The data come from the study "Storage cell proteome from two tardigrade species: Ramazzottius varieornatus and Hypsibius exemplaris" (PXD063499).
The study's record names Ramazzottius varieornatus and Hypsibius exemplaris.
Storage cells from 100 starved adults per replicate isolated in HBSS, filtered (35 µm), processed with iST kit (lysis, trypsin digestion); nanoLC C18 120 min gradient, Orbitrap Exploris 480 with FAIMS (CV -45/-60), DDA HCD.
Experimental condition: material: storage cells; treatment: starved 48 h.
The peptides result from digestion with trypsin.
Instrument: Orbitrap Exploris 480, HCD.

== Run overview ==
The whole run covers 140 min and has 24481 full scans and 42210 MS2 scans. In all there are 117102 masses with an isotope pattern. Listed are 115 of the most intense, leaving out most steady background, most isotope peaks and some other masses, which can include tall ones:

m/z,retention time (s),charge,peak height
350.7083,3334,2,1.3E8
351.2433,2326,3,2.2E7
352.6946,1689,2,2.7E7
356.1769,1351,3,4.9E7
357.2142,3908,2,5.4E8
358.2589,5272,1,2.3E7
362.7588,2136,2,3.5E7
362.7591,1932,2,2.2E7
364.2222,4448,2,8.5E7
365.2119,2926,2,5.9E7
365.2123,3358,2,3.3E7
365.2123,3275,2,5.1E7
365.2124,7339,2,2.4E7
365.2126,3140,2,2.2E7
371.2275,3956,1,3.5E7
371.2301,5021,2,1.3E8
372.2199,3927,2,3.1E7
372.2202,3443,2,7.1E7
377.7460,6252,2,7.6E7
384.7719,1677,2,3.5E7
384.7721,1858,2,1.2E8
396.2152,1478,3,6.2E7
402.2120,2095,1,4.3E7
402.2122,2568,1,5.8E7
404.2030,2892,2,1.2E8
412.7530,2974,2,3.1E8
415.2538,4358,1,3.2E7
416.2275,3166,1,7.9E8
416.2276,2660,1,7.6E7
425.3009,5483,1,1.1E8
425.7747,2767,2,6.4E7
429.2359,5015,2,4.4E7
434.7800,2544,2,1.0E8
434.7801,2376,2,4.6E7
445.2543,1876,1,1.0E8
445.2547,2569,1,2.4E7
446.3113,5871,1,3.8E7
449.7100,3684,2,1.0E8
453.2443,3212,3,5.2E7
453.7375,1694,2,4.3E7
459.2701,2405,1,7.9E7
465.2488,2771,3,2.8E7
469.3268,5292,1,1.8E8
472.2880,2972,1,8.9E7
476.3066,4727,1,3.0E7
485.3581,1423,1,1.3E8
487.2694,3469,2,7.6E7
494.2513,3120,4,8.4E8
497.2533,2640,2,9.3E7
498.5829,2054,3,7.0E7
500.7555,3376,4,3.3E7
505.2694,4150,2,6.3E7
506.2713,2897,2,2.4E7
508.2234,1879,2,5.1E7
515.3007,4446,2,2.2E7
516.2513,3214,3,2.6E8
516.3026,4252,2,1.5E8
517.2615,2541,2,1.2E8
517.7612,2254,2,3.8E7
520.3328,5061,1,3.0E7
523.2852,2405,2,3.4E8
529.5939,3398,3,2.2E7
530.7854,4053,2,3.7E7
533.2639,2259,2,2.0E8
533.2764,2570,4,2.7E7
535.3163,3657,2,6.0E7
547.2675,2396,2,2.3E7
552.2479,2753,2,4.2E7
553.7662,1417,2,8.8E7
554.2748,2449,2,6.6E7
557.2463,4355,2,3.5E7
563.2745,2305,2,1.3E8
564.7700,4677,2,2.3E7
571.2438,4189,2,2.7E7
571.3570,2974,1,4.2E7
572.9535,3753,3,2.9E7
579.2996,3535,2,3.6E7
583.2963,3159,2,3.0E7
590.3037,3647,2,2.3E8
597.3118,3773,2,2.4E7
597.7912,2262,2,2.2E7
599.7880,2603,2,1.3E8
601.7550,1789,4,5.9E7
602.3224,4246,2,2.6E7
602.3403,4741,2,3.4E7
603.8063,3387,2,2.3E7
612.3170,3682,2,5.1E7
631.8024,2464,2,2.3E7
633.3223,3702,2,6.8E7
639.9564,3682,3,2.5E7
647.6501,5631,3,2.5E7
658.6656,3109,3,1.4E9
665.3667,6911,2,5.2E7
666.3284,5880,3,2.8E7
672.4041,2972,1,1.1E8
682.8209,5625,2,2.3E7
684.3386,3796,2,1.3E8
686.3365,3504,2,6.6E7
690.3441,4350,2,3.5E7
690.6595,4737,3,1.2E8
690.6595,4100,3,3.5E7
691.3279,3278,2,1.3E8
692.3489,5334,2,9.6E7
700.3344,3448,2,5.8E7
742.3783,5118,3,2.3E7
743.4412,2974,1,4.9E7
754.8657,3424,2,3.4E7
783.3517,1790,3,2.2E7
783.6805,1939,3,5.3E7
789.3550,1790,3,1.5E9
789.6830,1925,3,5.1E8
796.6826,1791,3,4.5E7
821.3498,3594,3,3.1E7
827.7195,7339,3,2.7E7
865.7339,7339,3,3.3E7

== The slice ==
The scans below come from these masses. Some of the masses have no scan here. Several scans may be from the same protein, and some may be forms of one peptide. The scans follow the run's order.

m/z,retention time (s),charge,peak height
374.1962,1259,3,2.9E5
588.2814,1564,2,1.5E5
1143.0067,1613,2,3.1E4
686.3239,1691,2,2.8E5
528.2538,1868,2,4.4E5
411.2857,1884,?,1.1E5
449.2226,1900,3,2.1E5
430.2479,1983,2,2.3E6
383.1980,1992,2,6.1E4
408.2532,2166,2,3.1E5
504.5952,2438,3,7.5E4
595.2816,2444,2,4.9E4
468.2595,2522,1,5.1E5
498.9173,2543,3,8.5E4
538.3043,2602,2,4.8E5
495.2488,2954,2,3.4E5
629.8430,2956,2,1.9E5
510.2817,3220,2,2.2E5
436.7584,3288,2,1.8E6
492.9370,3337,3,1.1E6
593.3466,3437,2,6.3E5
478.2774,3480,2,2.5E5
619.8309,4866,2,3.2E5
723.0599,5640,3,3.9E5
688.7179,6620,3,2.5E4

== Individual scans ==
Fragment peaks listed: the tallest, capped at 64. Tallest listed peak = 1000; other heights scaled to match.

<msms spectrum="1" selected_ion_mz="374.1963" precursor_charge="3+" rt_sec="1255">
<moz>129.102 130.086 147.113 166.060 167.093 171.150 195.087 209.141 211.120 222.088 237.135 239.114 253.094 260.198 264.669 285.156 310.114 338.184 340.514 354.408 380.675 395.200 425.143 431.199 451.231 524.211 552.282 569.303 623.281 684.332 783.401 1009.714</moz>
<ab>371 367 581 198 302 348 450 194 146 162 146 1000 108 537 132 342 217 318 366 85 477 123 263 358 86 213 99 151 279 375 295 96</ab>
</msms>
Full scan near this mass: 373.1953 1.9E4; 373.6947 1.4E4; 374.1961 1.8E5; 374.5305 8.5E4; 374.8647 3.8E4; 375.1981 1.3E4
Marked peaks:
129.102: y1-H2O
130.086: y1-NH3
147.113: y1
167.093: int. GH-CO
195.087: int. GH
209.141: int. HV-CO
211.120: a2
237.135: int. HV
239.114: b2
253.094: int. HD
260.198: y2
285.156: y5++
310.114: int. DGH
338.184: b3
340.514: y9+++
425.143: int. DGHD
431.199: b8++
451.231: int. HVVD
552.282: b5
569.303: y5
684.332: y6
783.401: y7
Potential peptides:
  THVVDGHDIK (confidence 0.99)
Source protein: transketolase (BV898_06408, A0A1W0WWS3)

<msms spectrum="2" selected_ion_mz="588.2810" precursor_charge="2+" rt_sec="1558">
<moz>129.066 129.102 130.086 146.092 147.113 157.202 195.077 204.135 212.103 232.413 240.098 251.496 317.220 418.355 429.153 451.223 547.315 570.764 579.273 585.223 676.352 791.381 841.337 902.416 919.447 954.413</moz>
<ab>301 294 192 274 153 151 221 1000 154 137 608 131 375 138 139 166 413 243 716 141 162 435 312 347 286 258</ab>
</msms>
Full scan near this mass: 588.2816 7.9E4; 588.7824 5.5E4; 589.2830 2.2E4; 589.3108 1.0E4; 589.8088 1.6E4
Marked peaks:
129.102: y1-H2O
130.086: y1-NH3
147.113: y1
204.135: y2
240.098: b2-NH3
317.220: y3
451.223: y8-H2O++
547.315: y5
579.273: precursor-H2O++
676.352: y6
791.381: y7
841.337: b7-H2O
902.416: y8-NH3
919.447: y8
954.413: b8-H2O
Potential peptides:
  QQQDETELGK (confidence 0.99)
Source protein: GTP:AMP phosphotransferase, mitochondrial (BV898_13950, A0A1W0W9A1)

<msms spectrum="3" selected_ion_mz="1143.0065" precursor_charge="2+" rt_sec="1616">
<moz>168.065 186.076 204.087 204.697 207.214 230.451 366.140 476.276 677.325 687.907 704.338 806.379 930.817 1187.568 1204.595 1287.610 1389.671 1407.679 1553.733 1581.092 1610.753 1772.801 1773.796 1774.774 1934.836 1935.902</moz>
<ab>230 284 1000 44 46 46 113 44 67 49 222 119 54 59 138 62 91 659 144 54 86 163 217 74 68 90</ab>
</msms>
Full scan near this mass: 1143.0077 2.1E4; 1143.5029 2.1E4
Marked peaks: none made
Potential peptides: unknown

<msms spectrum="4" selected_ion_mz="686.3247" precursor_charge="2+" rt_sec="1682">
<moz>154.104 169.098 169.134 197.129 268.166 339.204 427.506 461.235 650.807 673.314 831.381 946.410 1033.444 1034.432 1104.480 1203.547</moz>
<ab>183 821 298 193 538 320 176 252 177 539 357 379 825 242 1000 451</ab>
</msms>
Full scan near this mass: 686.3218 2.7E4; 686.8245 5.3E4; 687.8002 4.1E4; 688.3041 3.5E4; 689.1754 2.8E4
Marked peaks:
169.098: b2
169.134: int. PV-CO
197.129: int. PV
268.166: b3
339.204: b4
461.235: y4
650.807: y13++
673.314: y6
831.381: y8
946.410: y9
1033.444: y10
1104.480: y11
1203.547: y12
Potential peptides:
  APVASDASPDDQAK (confidence 0.99)
Source protein: ZP domain-containing protein (BV898_08756, A0A1W0WPP0)

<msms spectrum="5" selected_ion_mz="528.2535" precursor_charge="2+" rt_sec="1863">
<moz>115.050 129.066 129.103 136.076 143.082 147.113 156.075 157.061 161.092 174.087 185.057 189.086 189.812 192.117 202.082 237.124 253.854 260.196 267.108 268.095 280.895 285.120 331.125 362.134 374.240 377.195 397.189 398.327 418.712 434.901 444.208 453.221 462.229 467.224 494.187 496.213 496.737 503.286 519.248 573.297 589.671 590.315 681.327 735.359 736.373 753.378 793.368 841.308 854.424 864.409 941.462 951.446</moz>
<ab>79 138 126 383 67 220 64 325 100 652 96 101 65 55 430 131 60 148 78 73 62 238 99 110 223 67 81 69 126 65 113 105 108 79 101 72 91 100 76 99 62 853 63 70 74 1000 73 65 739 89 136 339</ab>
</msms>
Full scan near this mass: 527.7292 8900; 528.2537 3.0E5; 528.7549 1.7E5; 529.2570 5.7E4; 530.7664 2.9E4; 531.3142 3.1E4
Marked peaks:
129.103: y1-H2O
136.076: imm(Y)
147.113: y1
161.092: int. ST-CO
174.087: a2
185.057: b2-NH3
189.086: int. ST
202.082: b2
260.196: y2
285.120: b3-H2O
331.125: int. SEN
374.240: y3
377.195: y6++
418.712: y7-H2O++
444.208: int. SENL
462.229: y8-H2O++
494.187: int. YSEN
503.286: y4
519.248: precursor-H2O++
573.297: y5-NH3
590.315: y5
735.359: y6-H2O
753.378: y6
854.424: y7
941.462: y8
Potential peptides:
  NSTYSENLK (confidence 0.99)
Source protein: transketolase (BV898_06408, A0A1W0WWS3)

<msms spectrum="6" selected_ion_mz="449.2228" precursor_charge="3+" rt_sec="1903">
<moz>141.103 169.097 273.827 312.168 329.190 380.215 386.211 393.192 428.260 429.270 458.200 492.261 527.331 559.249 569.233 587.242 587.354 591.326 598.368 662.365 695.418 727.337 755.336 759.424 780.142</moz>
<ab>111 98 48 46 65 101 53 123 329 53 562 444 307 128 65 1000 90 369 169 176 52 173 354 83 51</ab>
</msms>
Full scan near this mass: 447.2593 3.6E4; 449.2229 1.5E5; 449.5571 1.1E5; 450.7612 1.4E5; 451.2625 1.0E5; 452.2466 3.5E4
Marked peaks:
141.103: int. PA-CO
169.097: int. PA
380.215: y7++
393.192: y3
428.260: y4-CH4SO
458.200: b4
492.261: y4
527.331: y5-CH4SO
559.249: a5
569.233: b5-H2O
587.242: b5
591.326: y5
598.368: y6-CH4SO
662.365: y6
695.418: y7-CH4SO
727.337: a7
755.336: b7
759.424: y7
Potential peptides:
  RADDEPAVVM[Oxidation]AR (confidence 0.99)
Source protein: GTP:AMP phosphotransferase, mitochondrial (BV898_13950, A0A1W0W9A1)

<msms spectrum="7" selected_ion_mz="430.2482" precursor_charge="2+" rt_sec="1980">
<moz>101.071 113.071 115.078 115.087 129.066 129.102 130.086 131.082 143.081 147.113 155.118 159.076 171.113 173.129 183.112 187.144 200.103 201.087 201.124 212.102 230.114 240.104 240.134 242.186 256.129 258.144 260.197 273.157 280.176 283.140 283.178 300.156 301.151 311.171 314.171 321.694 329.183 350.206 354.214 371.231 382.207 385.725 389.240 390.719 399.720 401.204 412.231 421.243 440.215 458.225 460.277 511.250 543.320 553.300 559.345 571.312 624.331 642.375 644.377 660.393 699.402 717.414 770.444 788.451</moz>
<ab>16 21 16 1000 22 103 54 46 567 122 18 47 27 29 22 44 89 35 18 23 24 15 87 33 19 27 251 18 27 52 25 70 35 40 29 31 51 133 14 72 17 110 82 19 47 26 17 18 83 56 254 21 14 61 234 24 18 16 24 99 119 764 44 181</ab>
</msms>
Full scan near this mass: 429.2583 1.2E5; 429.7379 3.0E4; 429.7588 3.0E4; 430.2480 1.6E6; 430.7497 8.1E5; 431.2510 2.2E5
Marked peaks:
101.071: int. AG-CO
115.087: a2
129.066: int. AG
129.102: y1-H2O
130.086: y1-NH3
131.082: int. GT-CO
143.081: b2
147.113: y1
159.076: int. GT
171.113: int. VA
173.129: int. TV-CO
183.112: int. TV-H2O
200.103: b3
201.087: int. AE
201.124: int. TV
212.102: int. AGT-H2O
230.114: int. AGT
240.134: int. GTV-H2O
242.186: y2-H2O
258.144: int. GTV
260.197: y2
273.157: a4
280.176: y5++
283.140: b4-H2O
300.156: int. VAE
301.151: b4
314.171: int. AEL
321.694: y6-H2O++
329.183: int. AGTV
350.206: y7-H2O++
371.231: y3-H2O
382.207: b5-H2O
385.725: y8-H2O++
389.240: y3
401.204: int. TVAE
421.243: precursor-H2O++
460.277: y4
559.345: y5
660.393: y6
699.402: y7-H2O
717.414: y7
770.444: y8-H2O
788.451: y8
Potential peptides:
  AAGTVAELK (confidence 0.99)
Source protein: Large ribosomal subunit protein eL21 (BV898_17559, A0A9X6NMH6)

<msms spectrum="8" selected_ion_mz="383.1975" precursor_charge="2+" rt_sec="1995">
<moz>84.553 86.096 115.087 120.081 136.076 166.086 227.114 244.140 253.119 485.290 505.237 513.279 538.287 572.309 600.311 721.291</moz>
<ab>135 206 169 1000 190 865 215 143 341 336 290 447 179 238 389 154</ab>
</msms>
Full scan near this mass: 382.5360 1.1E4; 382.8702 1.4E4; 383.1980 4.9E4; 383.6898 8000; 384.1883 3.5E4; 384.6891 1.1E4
Marked peaks:
120.081: imm(F)
166.086: y1
227.114: b2-NH3
244.140: b2
253.119: y2
513.279: b5
600.311: b6
Potential peptides:
  SRPTASF (confidence 0.65)
Source protein: glutathione transferase (BV898_13218, A0A1W0WBE7), if the peptide is right

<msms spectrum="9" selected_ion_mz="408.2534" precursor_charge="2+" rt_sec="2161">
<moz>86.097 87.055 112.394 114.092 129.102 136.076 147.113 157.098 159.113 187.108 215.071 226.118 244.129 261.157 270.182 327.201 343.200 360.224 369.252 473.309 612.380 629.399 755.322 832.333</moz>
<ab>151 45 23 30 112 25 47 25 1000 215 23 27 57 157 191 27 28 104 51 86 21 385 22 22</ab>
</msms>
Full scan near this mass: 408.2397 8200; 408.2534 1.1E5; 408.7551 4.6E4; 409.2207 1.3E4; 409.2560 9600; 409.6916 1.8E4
Marked peaks:
86.097: imm(L/I)
87.055: imm(N)
129.102: y1-H2O
147.113: y1
157.098: int. VG
159.113: a2
187.108: b2
226.118: b3-H2O
244.129: b3
261.157: y2
270.182: int. GVI
327.201: int. IVN
343.200: b4
360.224: y3
369.252: int. VGVI
473.309: y4
612.380: y6-NH3
629.399: y6
Potential peptides:
  SVGVIVNK (confidence 0.99)
Source protein: Large ribosomal subunit protein eL21 (BV898_17559, A0A9X6NMH6)

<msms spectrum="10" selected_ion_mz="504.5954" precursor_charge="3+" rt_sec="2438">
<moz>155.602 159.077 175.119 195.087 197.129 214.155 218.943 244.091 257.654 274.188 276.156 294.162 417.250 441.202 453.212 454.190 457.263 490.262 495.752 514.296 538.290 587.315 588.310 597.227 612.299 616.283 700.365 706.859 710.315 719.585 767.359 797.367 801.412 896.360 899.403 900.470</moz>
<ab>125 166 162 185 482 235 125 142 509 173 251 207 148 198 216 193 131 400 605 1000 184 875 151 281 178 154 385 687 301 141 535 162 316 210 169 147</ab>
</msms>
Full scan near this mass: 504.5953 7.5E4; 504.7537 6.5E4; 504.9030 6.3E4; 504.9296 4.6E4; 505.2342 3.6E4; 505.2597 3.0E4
Marked peaks:
175.119: y1
197.129: b2
257.654: y4++
417.250: y3
514.296: y4
612.299: b6
700.365: y6
706.859: y13++
801.412: y7
900.470: y8
Potential peptides:
  VPGKDDVTGEPIER (confidence 0.99)
Source protein: GTP:AMP phosphotransferase, mitochondrial (BV898_13950, A0A1W0W9A1)
Probably mixed in: DTHDQLSEPSEVR/3 at m/z 504.90, with y2 274.188, y4 490.262, y5 587.315, b5 597.227, b6 710.315

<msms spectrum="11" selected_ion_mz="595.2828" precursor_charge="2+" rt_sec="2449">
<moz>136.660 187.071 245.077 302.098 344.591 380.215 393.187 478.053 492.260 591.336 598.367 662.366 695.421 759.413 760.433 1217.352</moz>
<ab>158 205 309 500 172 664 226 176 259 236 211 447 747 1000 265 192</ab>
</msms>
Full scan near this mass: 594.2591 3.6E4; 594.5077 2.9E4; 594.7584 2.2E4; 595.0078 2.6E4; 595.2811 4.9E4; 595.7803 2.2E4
Compared with scan 6, the neutral mass is about 156.10 Da lighter. Recurring here: scan 6's y3, y4, y5, y6, y7 and y7++. Shifted by that mass: scan 6's b4 to 302.098 (b3 here).
Marked peaks:
187.071: b2
245.077: int. DE
302.098: b3
380.215: y7++
393.187: y3
492.260: y4
591.336: y5
598.367: y6-CH4SO
662.366: y6
695.421: y7-CH4SO
759.413: y7
Potential peptides:
  ADDEPAVVM[Oxidation]AR (confidence 0.99)
Source protein: GTP:AMP phosphotransferase, mitochondrial (BV898_13950, A0A1W0W9A1)

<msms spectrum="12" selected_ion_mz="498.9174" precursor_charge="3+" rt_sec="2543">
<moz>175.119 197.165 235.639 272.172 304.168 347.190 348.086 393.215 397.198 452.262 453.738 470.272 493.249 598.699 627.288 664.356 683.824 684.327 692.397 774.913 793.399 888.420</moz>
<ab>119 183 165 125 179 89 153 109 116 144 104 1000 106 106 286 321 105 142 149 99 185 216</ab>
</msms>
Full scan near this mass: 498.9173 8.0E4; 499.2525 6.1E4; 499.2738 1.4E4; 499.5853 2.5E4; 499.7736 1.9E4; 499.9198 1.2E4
Marked peaks:
175.119: y1
235.639: y4++
272.172: y2
304.168: y5++
348.086: int. DCE
397.198: y7++
452.262: y4-H2O
453.738: y8++
470.272: y4
493.249: precursor-NH3+++
627.288: y11++
664.356: y6
683.824: y12++
684.327: b6-H2O
793.399: y7
888.420: b8
Potential peptides:
  KIDCELEGHPTPR (confidence 0.99)
Source protein: transketolase (BV898_06408, A0A1W0WWS3)

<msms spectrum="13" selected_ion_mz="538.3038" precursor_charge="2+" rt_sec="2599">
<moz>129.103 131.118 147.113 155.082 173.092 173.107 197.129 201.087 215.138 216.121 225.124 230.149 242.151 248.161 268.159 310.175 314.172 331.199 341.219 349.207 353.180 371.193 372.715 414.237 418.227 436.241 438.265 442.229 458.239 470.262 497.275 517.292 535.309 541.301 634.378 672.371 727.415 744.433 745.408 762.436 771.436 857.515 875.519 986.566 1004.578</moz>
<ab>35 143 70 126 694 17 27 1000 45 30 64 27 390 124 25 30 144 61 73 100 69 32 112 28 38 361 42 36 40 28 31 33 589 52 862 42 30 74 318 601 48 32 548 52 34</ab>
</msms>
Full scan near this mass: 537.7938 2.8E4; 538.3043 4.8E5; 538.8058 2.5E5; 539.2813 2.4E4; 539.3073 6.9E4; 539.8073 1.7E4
Marked peaks:
129.103: y1-H2O
147.113: y1
173.092: a2
201.087: b2
230.149: y2-H2O
242.151: int. LQ
248.161: y2
268.159: y5++
314.172: b3
331.199: y3-H2O
341.219: int. LQV
349.207: y3
353.180: int. ELQ-H2O
371.193: int. ELQ
372.715: y7-H2O++
414.237: a4
418.227: y4-H2O
436.241: y4
438.265: y8++
442.229: b4
470.262: int. ELQV
517.292: y5-H2O
535.309: y5
541.301: b5
634.378: y6
744.433: y7-H2O
745.408: y7-NH3
762.436: y7
857.515: y8-H2O
875.519: y8
986.566: y9-H2O
Potential peptides:
  AELQVVSTTK (confidence 0.99)
Source protein: transketolase (BV898_06408, A0A1W0WWS3)

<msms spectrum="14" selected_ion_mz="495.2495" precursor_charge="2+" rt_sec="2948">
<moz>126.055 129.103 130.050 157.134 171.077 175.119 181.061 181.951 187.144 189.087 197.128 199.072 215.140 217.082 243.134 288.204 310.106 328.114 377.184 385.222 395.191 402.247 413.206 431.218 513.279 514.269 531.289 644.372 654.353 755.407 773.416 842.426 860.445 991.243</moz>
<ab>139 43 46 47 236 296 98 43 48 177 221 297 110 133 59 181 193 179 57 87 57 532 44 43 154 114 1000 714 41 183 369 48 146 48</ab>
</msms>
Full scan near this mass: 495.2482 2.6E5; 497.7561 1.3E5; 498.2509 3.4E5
Marked peaks:
175.119: y1
189.087: a2
199.072: b2-H2O
215.140: int. EL-CO
217.082: b2
243.134: int. EL
288.204: y2
328.114: b3-H2O
385.222: y3-NH3
402.247: y3
513.279: y4-H2O
531.289: y4
644.372: y5
755.407: y6-H2O
773.416: y6
860.445: y7
Potential peptides:
  ESELENLR (confidence 0.99)
Source protein: transketolase (BV898_06408, A0A1W0WWS3)

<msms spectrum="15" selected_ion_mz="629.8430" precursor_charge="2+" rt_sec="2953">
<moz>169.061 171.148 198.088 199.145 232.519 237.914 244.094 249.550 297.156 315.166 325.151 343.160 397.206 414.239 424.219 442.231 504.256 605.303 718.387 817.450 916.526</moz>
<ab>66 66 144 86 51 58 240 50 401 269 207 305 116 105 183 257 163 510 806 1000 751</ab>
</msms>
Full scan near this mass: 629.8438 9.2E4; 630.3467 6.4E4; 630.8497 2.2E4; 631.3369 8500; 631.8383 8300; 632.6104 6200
Marked peaks:
169.061: b2-H2O
171.148: int. VV-CO
199.145: int. VV
244.094: b3
315.166: a4
325.151: b4-H2O
343.160: b4
414.239: a5
424.219: b5-H2O
442.231: b5
504.256: y4
605.303: y5
718.387: y6
817.450: y7
916.526: y8
Potential peptides:
  EGGVVVITTNNR (confidence 0.99)
Source protein: Ubiquinone biosynthesis O-methyltransferase (BV898_07207, A0A1W0WUB6)

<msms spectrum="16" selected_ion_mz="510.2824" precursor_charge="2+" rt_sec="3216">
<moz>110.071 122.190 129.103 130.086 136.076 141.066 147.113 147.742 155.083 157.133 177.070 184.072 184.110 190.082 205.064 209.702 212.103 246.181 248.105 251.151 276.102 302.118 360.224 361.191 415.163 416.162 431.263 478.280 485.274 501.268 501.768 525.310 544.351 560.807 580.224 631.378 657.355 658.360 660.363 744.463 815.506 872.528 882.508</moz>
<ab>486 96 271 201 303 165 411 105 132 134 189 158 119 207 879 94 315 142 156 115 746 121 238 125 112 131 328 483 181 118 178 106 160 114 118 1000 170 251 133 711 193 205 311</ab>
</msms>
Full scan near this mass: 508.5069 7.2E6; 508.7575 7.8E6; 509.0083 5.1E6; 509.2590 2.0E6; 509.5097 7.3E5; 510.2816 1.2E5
Marked peaks:
129.103: y1-H2O
130.086: y1-NH3
141.066: b2-CH4SO
147.113: y1
177.070: a2
205.064: b2
212.103: b3-CH4SO
246.181: y2
248.105: a3
276.102: b3
360.224: y3
431.263: y4
478.280: precursor-CH4SO++
501.768: precursor-NH3++
544.351: y5
631.378: y6
744.463: y7
815.506: y8
872.528: y9
Potential peptides:
  M[Oxidation]GAISLANVK (confidence 0.99)
Source protein: transketolase (BV898_06408, A0A1W0WWS3)

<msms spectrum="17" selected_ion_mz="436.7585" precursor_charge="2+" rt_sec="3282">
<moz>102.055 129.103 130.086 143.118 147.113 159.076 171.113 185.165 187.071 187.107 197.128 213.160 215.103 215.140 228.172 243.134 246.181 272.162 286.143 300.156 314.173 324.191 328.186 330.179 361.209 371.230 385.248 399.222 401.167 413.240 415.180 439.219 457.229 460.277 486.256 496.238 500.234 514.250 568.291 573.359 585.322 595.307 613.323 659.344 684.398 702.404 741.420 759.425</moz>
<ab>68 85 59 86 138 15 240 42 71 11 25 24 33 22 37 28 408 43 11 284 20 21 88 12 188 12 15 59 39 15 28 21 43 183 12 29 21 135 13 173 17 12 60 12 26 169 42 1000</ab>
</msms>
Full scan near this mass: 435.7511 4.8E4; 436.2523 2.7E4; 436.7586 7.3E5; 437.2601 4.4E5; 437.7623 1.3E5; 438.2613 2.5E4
Marked peaks:
102.055: imm(E)
129.103: y1-H2O
130.086: y1-NH3
143.118: a2
147.113: y1
159.076: int. GE-CO
171.113: b2
185.165: int. IV-CO
187.071: int. GE
187.107: int. VD-CO
213.160: int. IV
215.103: int. VD
215.140: int. EI-CO
228.172: y2-H2O
243.134: int. EI
246.181: y2
272.162: a3
300.156: b3
314.173: int. VDV
328.186: int. IVD
361.209: y3
399.222: int. GEIV
413.240: b4
457.229: int. EIVD
460.277: y4
573.359: y5
684.398: y6-H2O
702.404: y6
741.420: y7-H2O
759.425: y7
Potential peptides:
  IGEIVDVK (confidence 0.99)
Source protein: Large ribosomal subunit protein eL21 (BV898_17559, A0A9X6NMH6)

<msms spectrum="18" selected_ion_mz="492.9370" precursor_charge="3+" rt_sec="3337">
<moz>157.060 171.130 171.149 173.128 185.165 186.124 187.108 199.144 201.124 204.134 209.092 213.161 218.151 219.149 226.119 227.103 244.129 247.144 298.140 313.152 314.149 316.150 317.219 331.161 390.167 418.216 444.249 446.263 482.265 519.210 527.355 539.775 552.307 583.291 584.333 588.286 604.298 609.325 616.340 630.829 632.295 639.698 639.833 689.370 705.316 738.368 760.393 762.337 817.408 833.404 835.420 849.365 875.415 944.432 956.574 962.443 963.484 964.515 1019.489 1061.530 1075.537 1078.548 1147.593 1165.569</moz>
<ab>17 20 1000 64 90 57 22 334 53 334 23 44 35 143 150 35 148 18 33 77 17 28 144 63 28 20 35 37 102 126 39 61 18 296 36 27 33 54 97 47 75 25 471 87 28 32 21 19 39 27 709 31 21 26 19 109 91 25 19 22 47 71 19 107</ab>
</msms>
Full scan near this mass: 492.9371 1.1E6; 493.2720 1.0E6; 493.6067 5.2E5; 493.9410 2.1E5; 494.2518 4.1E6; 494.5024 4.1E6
Marked peaks:
171.149: a2
173.128: int. LS-CO
185.165: int. VL-CO
186.124: y2-H2O
187.108: y2-NH3
199.144: b2
201.124: int. LS
204.134: y2
209.092: int. PE-H2O
213.161: int. VL
227.103: int. PE
244.129: int. DK
298.140: int. LSD-H2O
313.152: int. SDK-H2O
316.150: int. LSD
317.219: y3
331.161: int. SDK
390.167: int. PEY
418.216: y7++
444.249: int. LSDK
446.263: y4
482.265: y8++
519.210: int. PEYE
539.775: y9++
583.291: y10++
609.325: y5
630.829: y11-H2O++
632.295: int. PEYEI
639.833: y11++
689.370: y12++
738.368: y6
817.408: y7-H2O
835.420: y7
1078.548: y9
1165.569: y10
Potential peptides:
  VVLSDKPEYEIGK (confidence 0.99)
Source protein: transketolase (BV898_06408, A0A1W0WWS3)

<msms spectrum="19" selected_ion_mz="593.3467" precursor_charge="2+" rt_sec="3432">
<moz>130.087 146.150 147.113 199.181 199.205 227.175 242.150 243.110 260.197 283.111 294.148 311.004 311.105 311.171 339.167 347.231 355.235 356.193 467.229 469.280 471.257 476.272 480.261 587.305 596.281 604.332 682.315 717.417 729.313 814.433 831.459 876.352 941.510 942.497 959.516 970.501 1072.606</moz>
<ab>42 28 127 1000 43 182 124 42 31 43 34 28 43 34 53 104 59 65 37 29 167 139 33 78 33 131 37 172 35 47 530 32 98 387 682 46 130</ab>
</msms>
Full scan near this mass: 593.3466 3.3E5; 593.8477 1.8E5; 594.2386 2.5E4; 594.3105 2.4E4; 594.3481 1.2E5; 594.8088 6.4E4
Marked peaks:
130.087: y1-NH3
147.113: y1
199.181: a2
227.175: b2
242.150: int. IQ
243.110: int. QN
260.197: y2
347.231: y3
355.235: b3
356.193: int. IQN
469.280: b4
471.257: y8-H2O++
476.272: y4
480.261: y8++
587.305: y5-NH3
604.332: y5
717.417: y6
814.433: y7-NH3
831.459: y7
941.510: y8-H2O
942.497: y8-NH3
959.516: y8
1072.606: y9
Potential peptides:
  IIQNLQESIK (confidence 0.99)
Source protein: transketolase (BV898_06408, A0A1W0WWS3)

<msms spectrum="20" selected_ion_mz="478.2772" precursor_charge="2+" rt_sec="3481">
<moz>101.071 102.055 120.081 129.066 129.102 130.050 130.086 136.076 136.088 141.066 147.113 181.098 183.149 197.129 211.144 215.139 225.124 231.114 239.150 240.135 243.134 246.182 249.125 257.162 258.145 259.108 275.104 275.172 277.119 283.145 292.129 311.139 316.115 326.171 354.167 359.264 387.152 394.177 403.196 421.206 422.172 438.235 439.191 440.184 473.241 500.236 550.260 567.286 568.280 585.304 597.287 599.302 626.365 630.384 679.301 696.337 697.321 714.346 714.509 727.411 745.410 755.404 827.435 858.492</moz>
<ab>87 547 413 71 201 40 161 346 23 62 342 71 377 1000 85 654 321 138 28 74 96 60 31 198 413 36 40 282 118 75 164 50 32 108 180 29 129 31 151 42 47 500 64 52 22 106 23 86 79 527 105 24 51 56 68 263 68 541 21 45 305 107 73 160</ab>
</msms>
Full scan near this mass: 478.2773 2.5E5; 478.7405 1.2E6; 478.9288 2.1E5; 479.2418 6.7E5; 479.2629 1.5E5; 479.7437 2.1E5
Marked peaks:
102.055: imm(E)
129.102: y1-H2O
130.086: y1-NH3
147.113: y1
183.149: a2
211.144: b2
246.182: y2
326.171: b3
359.264: y3
597.287: b6
630.384: y6
745.410: y7
858.492: y8
Potential peptides:
  PIDAEAIVK (confidence 0.99)
Source protein: transketolase (BV898_06408, A0A1W0WWS3)

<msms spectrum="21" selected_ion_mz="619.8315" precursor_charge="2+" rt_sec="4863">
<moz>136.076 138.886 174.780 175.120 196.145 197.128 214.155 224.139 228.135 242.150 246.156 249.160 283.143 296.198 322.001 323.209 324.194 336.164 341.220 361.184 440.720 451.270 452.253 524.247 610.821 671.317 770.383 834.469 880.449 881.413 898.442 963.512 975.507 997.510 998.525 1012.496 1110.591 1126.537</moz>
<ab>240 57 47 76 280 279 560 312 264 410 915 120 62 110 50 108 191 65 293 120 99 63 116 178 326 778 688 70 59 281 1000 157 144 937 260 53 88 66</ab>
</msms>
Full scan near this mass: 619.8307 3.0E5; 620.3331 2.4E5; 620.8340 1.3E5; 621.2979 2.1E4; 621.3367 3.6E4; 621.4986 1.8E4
Marked peaks:
136.076: imm(Y)
175.120: y1
214.155: a2
224.139: b2-H2O
228.135: int. VQ
242.150: b2
246.156: y2
323.209: b3-H2O
324.194: b3-NH3
336.164: y5++
341.220: b3
361.184: y3
440.720: y7-H2O++
451.270: b4-H2O
452.253: b4-NH3
524.247: y4
610.821: precursor-H2O++
671.317: y5
770.383: y6
881.413: y7-NH3
898.442: y7
997.510: y8
1110.591: y9
Potential peptides:
  QLVQVFYDAR (confidence 0.99)
Source protein: transketolase (BV898_06408, A0A1W0WWS3)

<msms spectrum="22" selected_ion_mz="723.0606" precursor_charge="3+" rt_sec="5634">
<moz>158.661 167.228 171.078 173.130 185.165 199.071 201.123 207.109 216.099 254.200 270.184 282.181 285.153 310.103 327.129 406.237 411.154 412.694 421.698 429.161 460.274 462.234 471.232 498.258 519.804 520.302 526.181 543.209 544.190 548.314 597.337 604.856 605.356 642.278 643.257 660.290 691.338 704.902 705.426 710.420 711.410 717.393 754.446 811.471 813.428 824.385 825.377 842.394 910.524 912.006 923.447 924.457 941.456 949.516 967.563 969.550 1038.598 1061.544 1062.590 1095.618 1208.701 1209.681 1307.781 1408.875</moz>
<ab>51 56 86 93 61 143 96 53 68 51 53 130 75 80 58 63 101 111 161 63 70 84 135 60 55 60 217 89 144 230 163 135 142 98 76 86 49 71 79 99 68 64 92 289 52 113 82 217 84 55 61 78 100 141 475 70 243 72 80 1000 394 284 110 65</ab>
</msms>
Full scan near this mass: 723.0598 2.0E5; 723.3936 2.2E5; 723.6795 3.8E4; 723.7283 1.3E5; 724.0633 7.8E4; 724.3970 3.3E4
Marked peaks:
173.130: int. VT-CO
199.071: b2-NH3
201.123: int. VT
216.099: b2
270.184: int. VIG
327.129: b3-H2O
406.237: y7++
429.161: b4-NH3
460.274: y4
519.804: y10++
520.302: y10++ isotope
543.209: b5-H2O
544.190: b5-NH3
548.314: y11++
597.337: y5
604.856: y12++
605.356: y12++ isotope
642.278: b6-H2O
643.257: b6-NH3
660.290: b6
704.902: y14++
710.420: y6
717.393: precursor-NH3+++
754.446: y15++
811.471: y7
842.394: b8-H2O
910.524: y8
912.006: y18++
941.456: b9-H2O
967.563: y9
1038.598: y10
1095.618: y11
1208.701: y12
1307.781: y13
Potential peptides:
  QSETDVVTVIGAGVTLHEAIK (confidence 0.99)
Source protein: transketolase (BV898_06408, A0A1W0WWS3)

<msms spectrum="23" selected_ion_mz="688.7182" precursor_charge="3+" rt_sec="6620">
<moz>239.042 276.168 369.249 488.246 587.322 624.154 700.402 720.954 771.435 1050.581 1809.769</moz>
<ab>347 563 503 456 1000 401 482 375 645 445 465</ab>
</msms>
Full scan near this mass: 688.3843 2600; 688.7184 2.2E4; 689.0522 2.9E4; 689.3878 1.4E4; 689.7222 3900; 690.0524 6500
Marked peaks:
276.168: y2
369.249: b4
488.246: y4
587.322: y5
700.402: y6
771.435: y7
1050.581: y10-H2O
Potential peptides:
  ALLAVGGDGELPTVAIVPDTR (confidence 0.90)
Source protein: Equilibrative nucleoside transporter 1 (BV898_07800, A0A1W0WSN8)

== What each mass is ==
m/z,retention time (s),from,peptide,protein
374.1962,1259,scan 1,THVVDGHDIK,transketolase (A0A1W0WWS3)
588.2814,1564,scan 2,QQQDETELGK,"GTP:AMP phosphotransferase, mitochondrial (A0A1W0W9A1)"
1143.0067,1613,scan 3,not assigned,-
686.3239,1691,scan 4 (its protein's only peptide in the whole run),APVASDASPDDQAK,ZP domain-containing protein (A0A1W0WPP0) (rests on one peptide)
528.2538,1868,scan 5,NSTYSENLK,transketolase (A0A1W0WWS3)
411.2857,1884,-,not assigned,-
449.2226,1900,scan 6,RADDEPAVVM[Oxidation]AR,"GTP:AMP phosphotransferase, mitochondrial (A0A1W0W9A1)"
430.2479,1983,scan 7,AAGTVAELK,Large ribosomal subunit protein eL21 (A0A9X6NMH6)
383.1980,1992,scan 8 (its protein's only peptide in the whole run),SRPTASF (uncertain),"glutathione transferase (A0A1W0WBE7), if the peptide is right (rests on one peptide)"
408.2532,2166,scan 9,SVGVIVNK,Large ribosomal subunit protein eL21 (A0A9X6NMH6)
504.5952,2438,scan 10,VPGKDDVTGEPIER,"GTP:AMP phosphotransferase, mitochondrial (A0A1W0W9A1)"
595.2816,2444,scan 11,ADDEPAVVM[Oxidation]AR,"GTP:AMP phosphotransferase, mitochondrial (A0A1W0W9A1)"
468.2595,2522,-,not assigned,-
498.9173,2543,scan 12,KIDCELEGHPTPR,transketolase (A0A1W0WWS3)
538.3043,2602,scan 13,AELQVVSTTK,transketolase (A0A1W0WWS3)
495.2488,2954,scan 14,ESELENLR,transketolase (A0A1W0WWS3)
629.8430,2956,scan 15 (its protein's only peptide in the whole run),EGGVVVITTNNR,Ubiquinone biosynthesis O-methyltransferase (A0A1W0WUB6) (rests on one peptide)
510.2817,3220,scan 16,M[Oxidation]GAISLANVK,transketolase (A0A1W0WWS3)
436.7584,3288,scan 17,IGEIVDVK,Large ribosomal subunit protein eL21 (A0A9X6NMH6)
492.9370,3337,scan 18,VVLSDKPEYEIGK,transketolase (A0A1W0WWS3)
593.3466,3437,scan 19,IIQNLQESIK,transketolase (A0A1W0WWS3)
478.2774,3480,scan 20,PIDAEAIVK,transketolase (A0A1W0WWS3)
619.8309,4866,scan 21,QLVQVFYDAR,transketolase (A0A1W0WWS3)
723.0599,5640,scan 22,QSETDVVTVIGAGVTLHEAIK,transketolase (A0A1W0WWS3)
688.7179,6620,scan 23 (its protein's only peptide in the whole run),ALLAVGGDGELPTVAIVPDTR,Equilibrative nucleoside transporter 1 (A0A1W0WSN8) (rests on one peptide)

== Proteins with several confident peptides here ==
- Scans 1, 5, 12, 13, 14, 16, 18, 19, 20, 21 and 22: 11 peptides of transketolase (BV898_06408, A0A1W0WWS3). These scans cover residues 98-118, 217-236, 276-285, 300-322, 353-361, 411-420, 506-526 and 548-556 of its 633 residues.
- Scans 2, 6, 10 and 11: 4 peptides of GTP:AMP phosphotransferase, mitochondrial (BV898_13950, A0A1W0W9A1). These scans cover residues 44-53 and 146-171 of its 226 residues.
- Scans 7, 9 and 17: 3 peptides of Large ribosomal subunit protein eL21 (BV898_17559, A0A9X6NMH6). These scans cover residues 36-43, 71-78 and 121-129 of its 160 residues.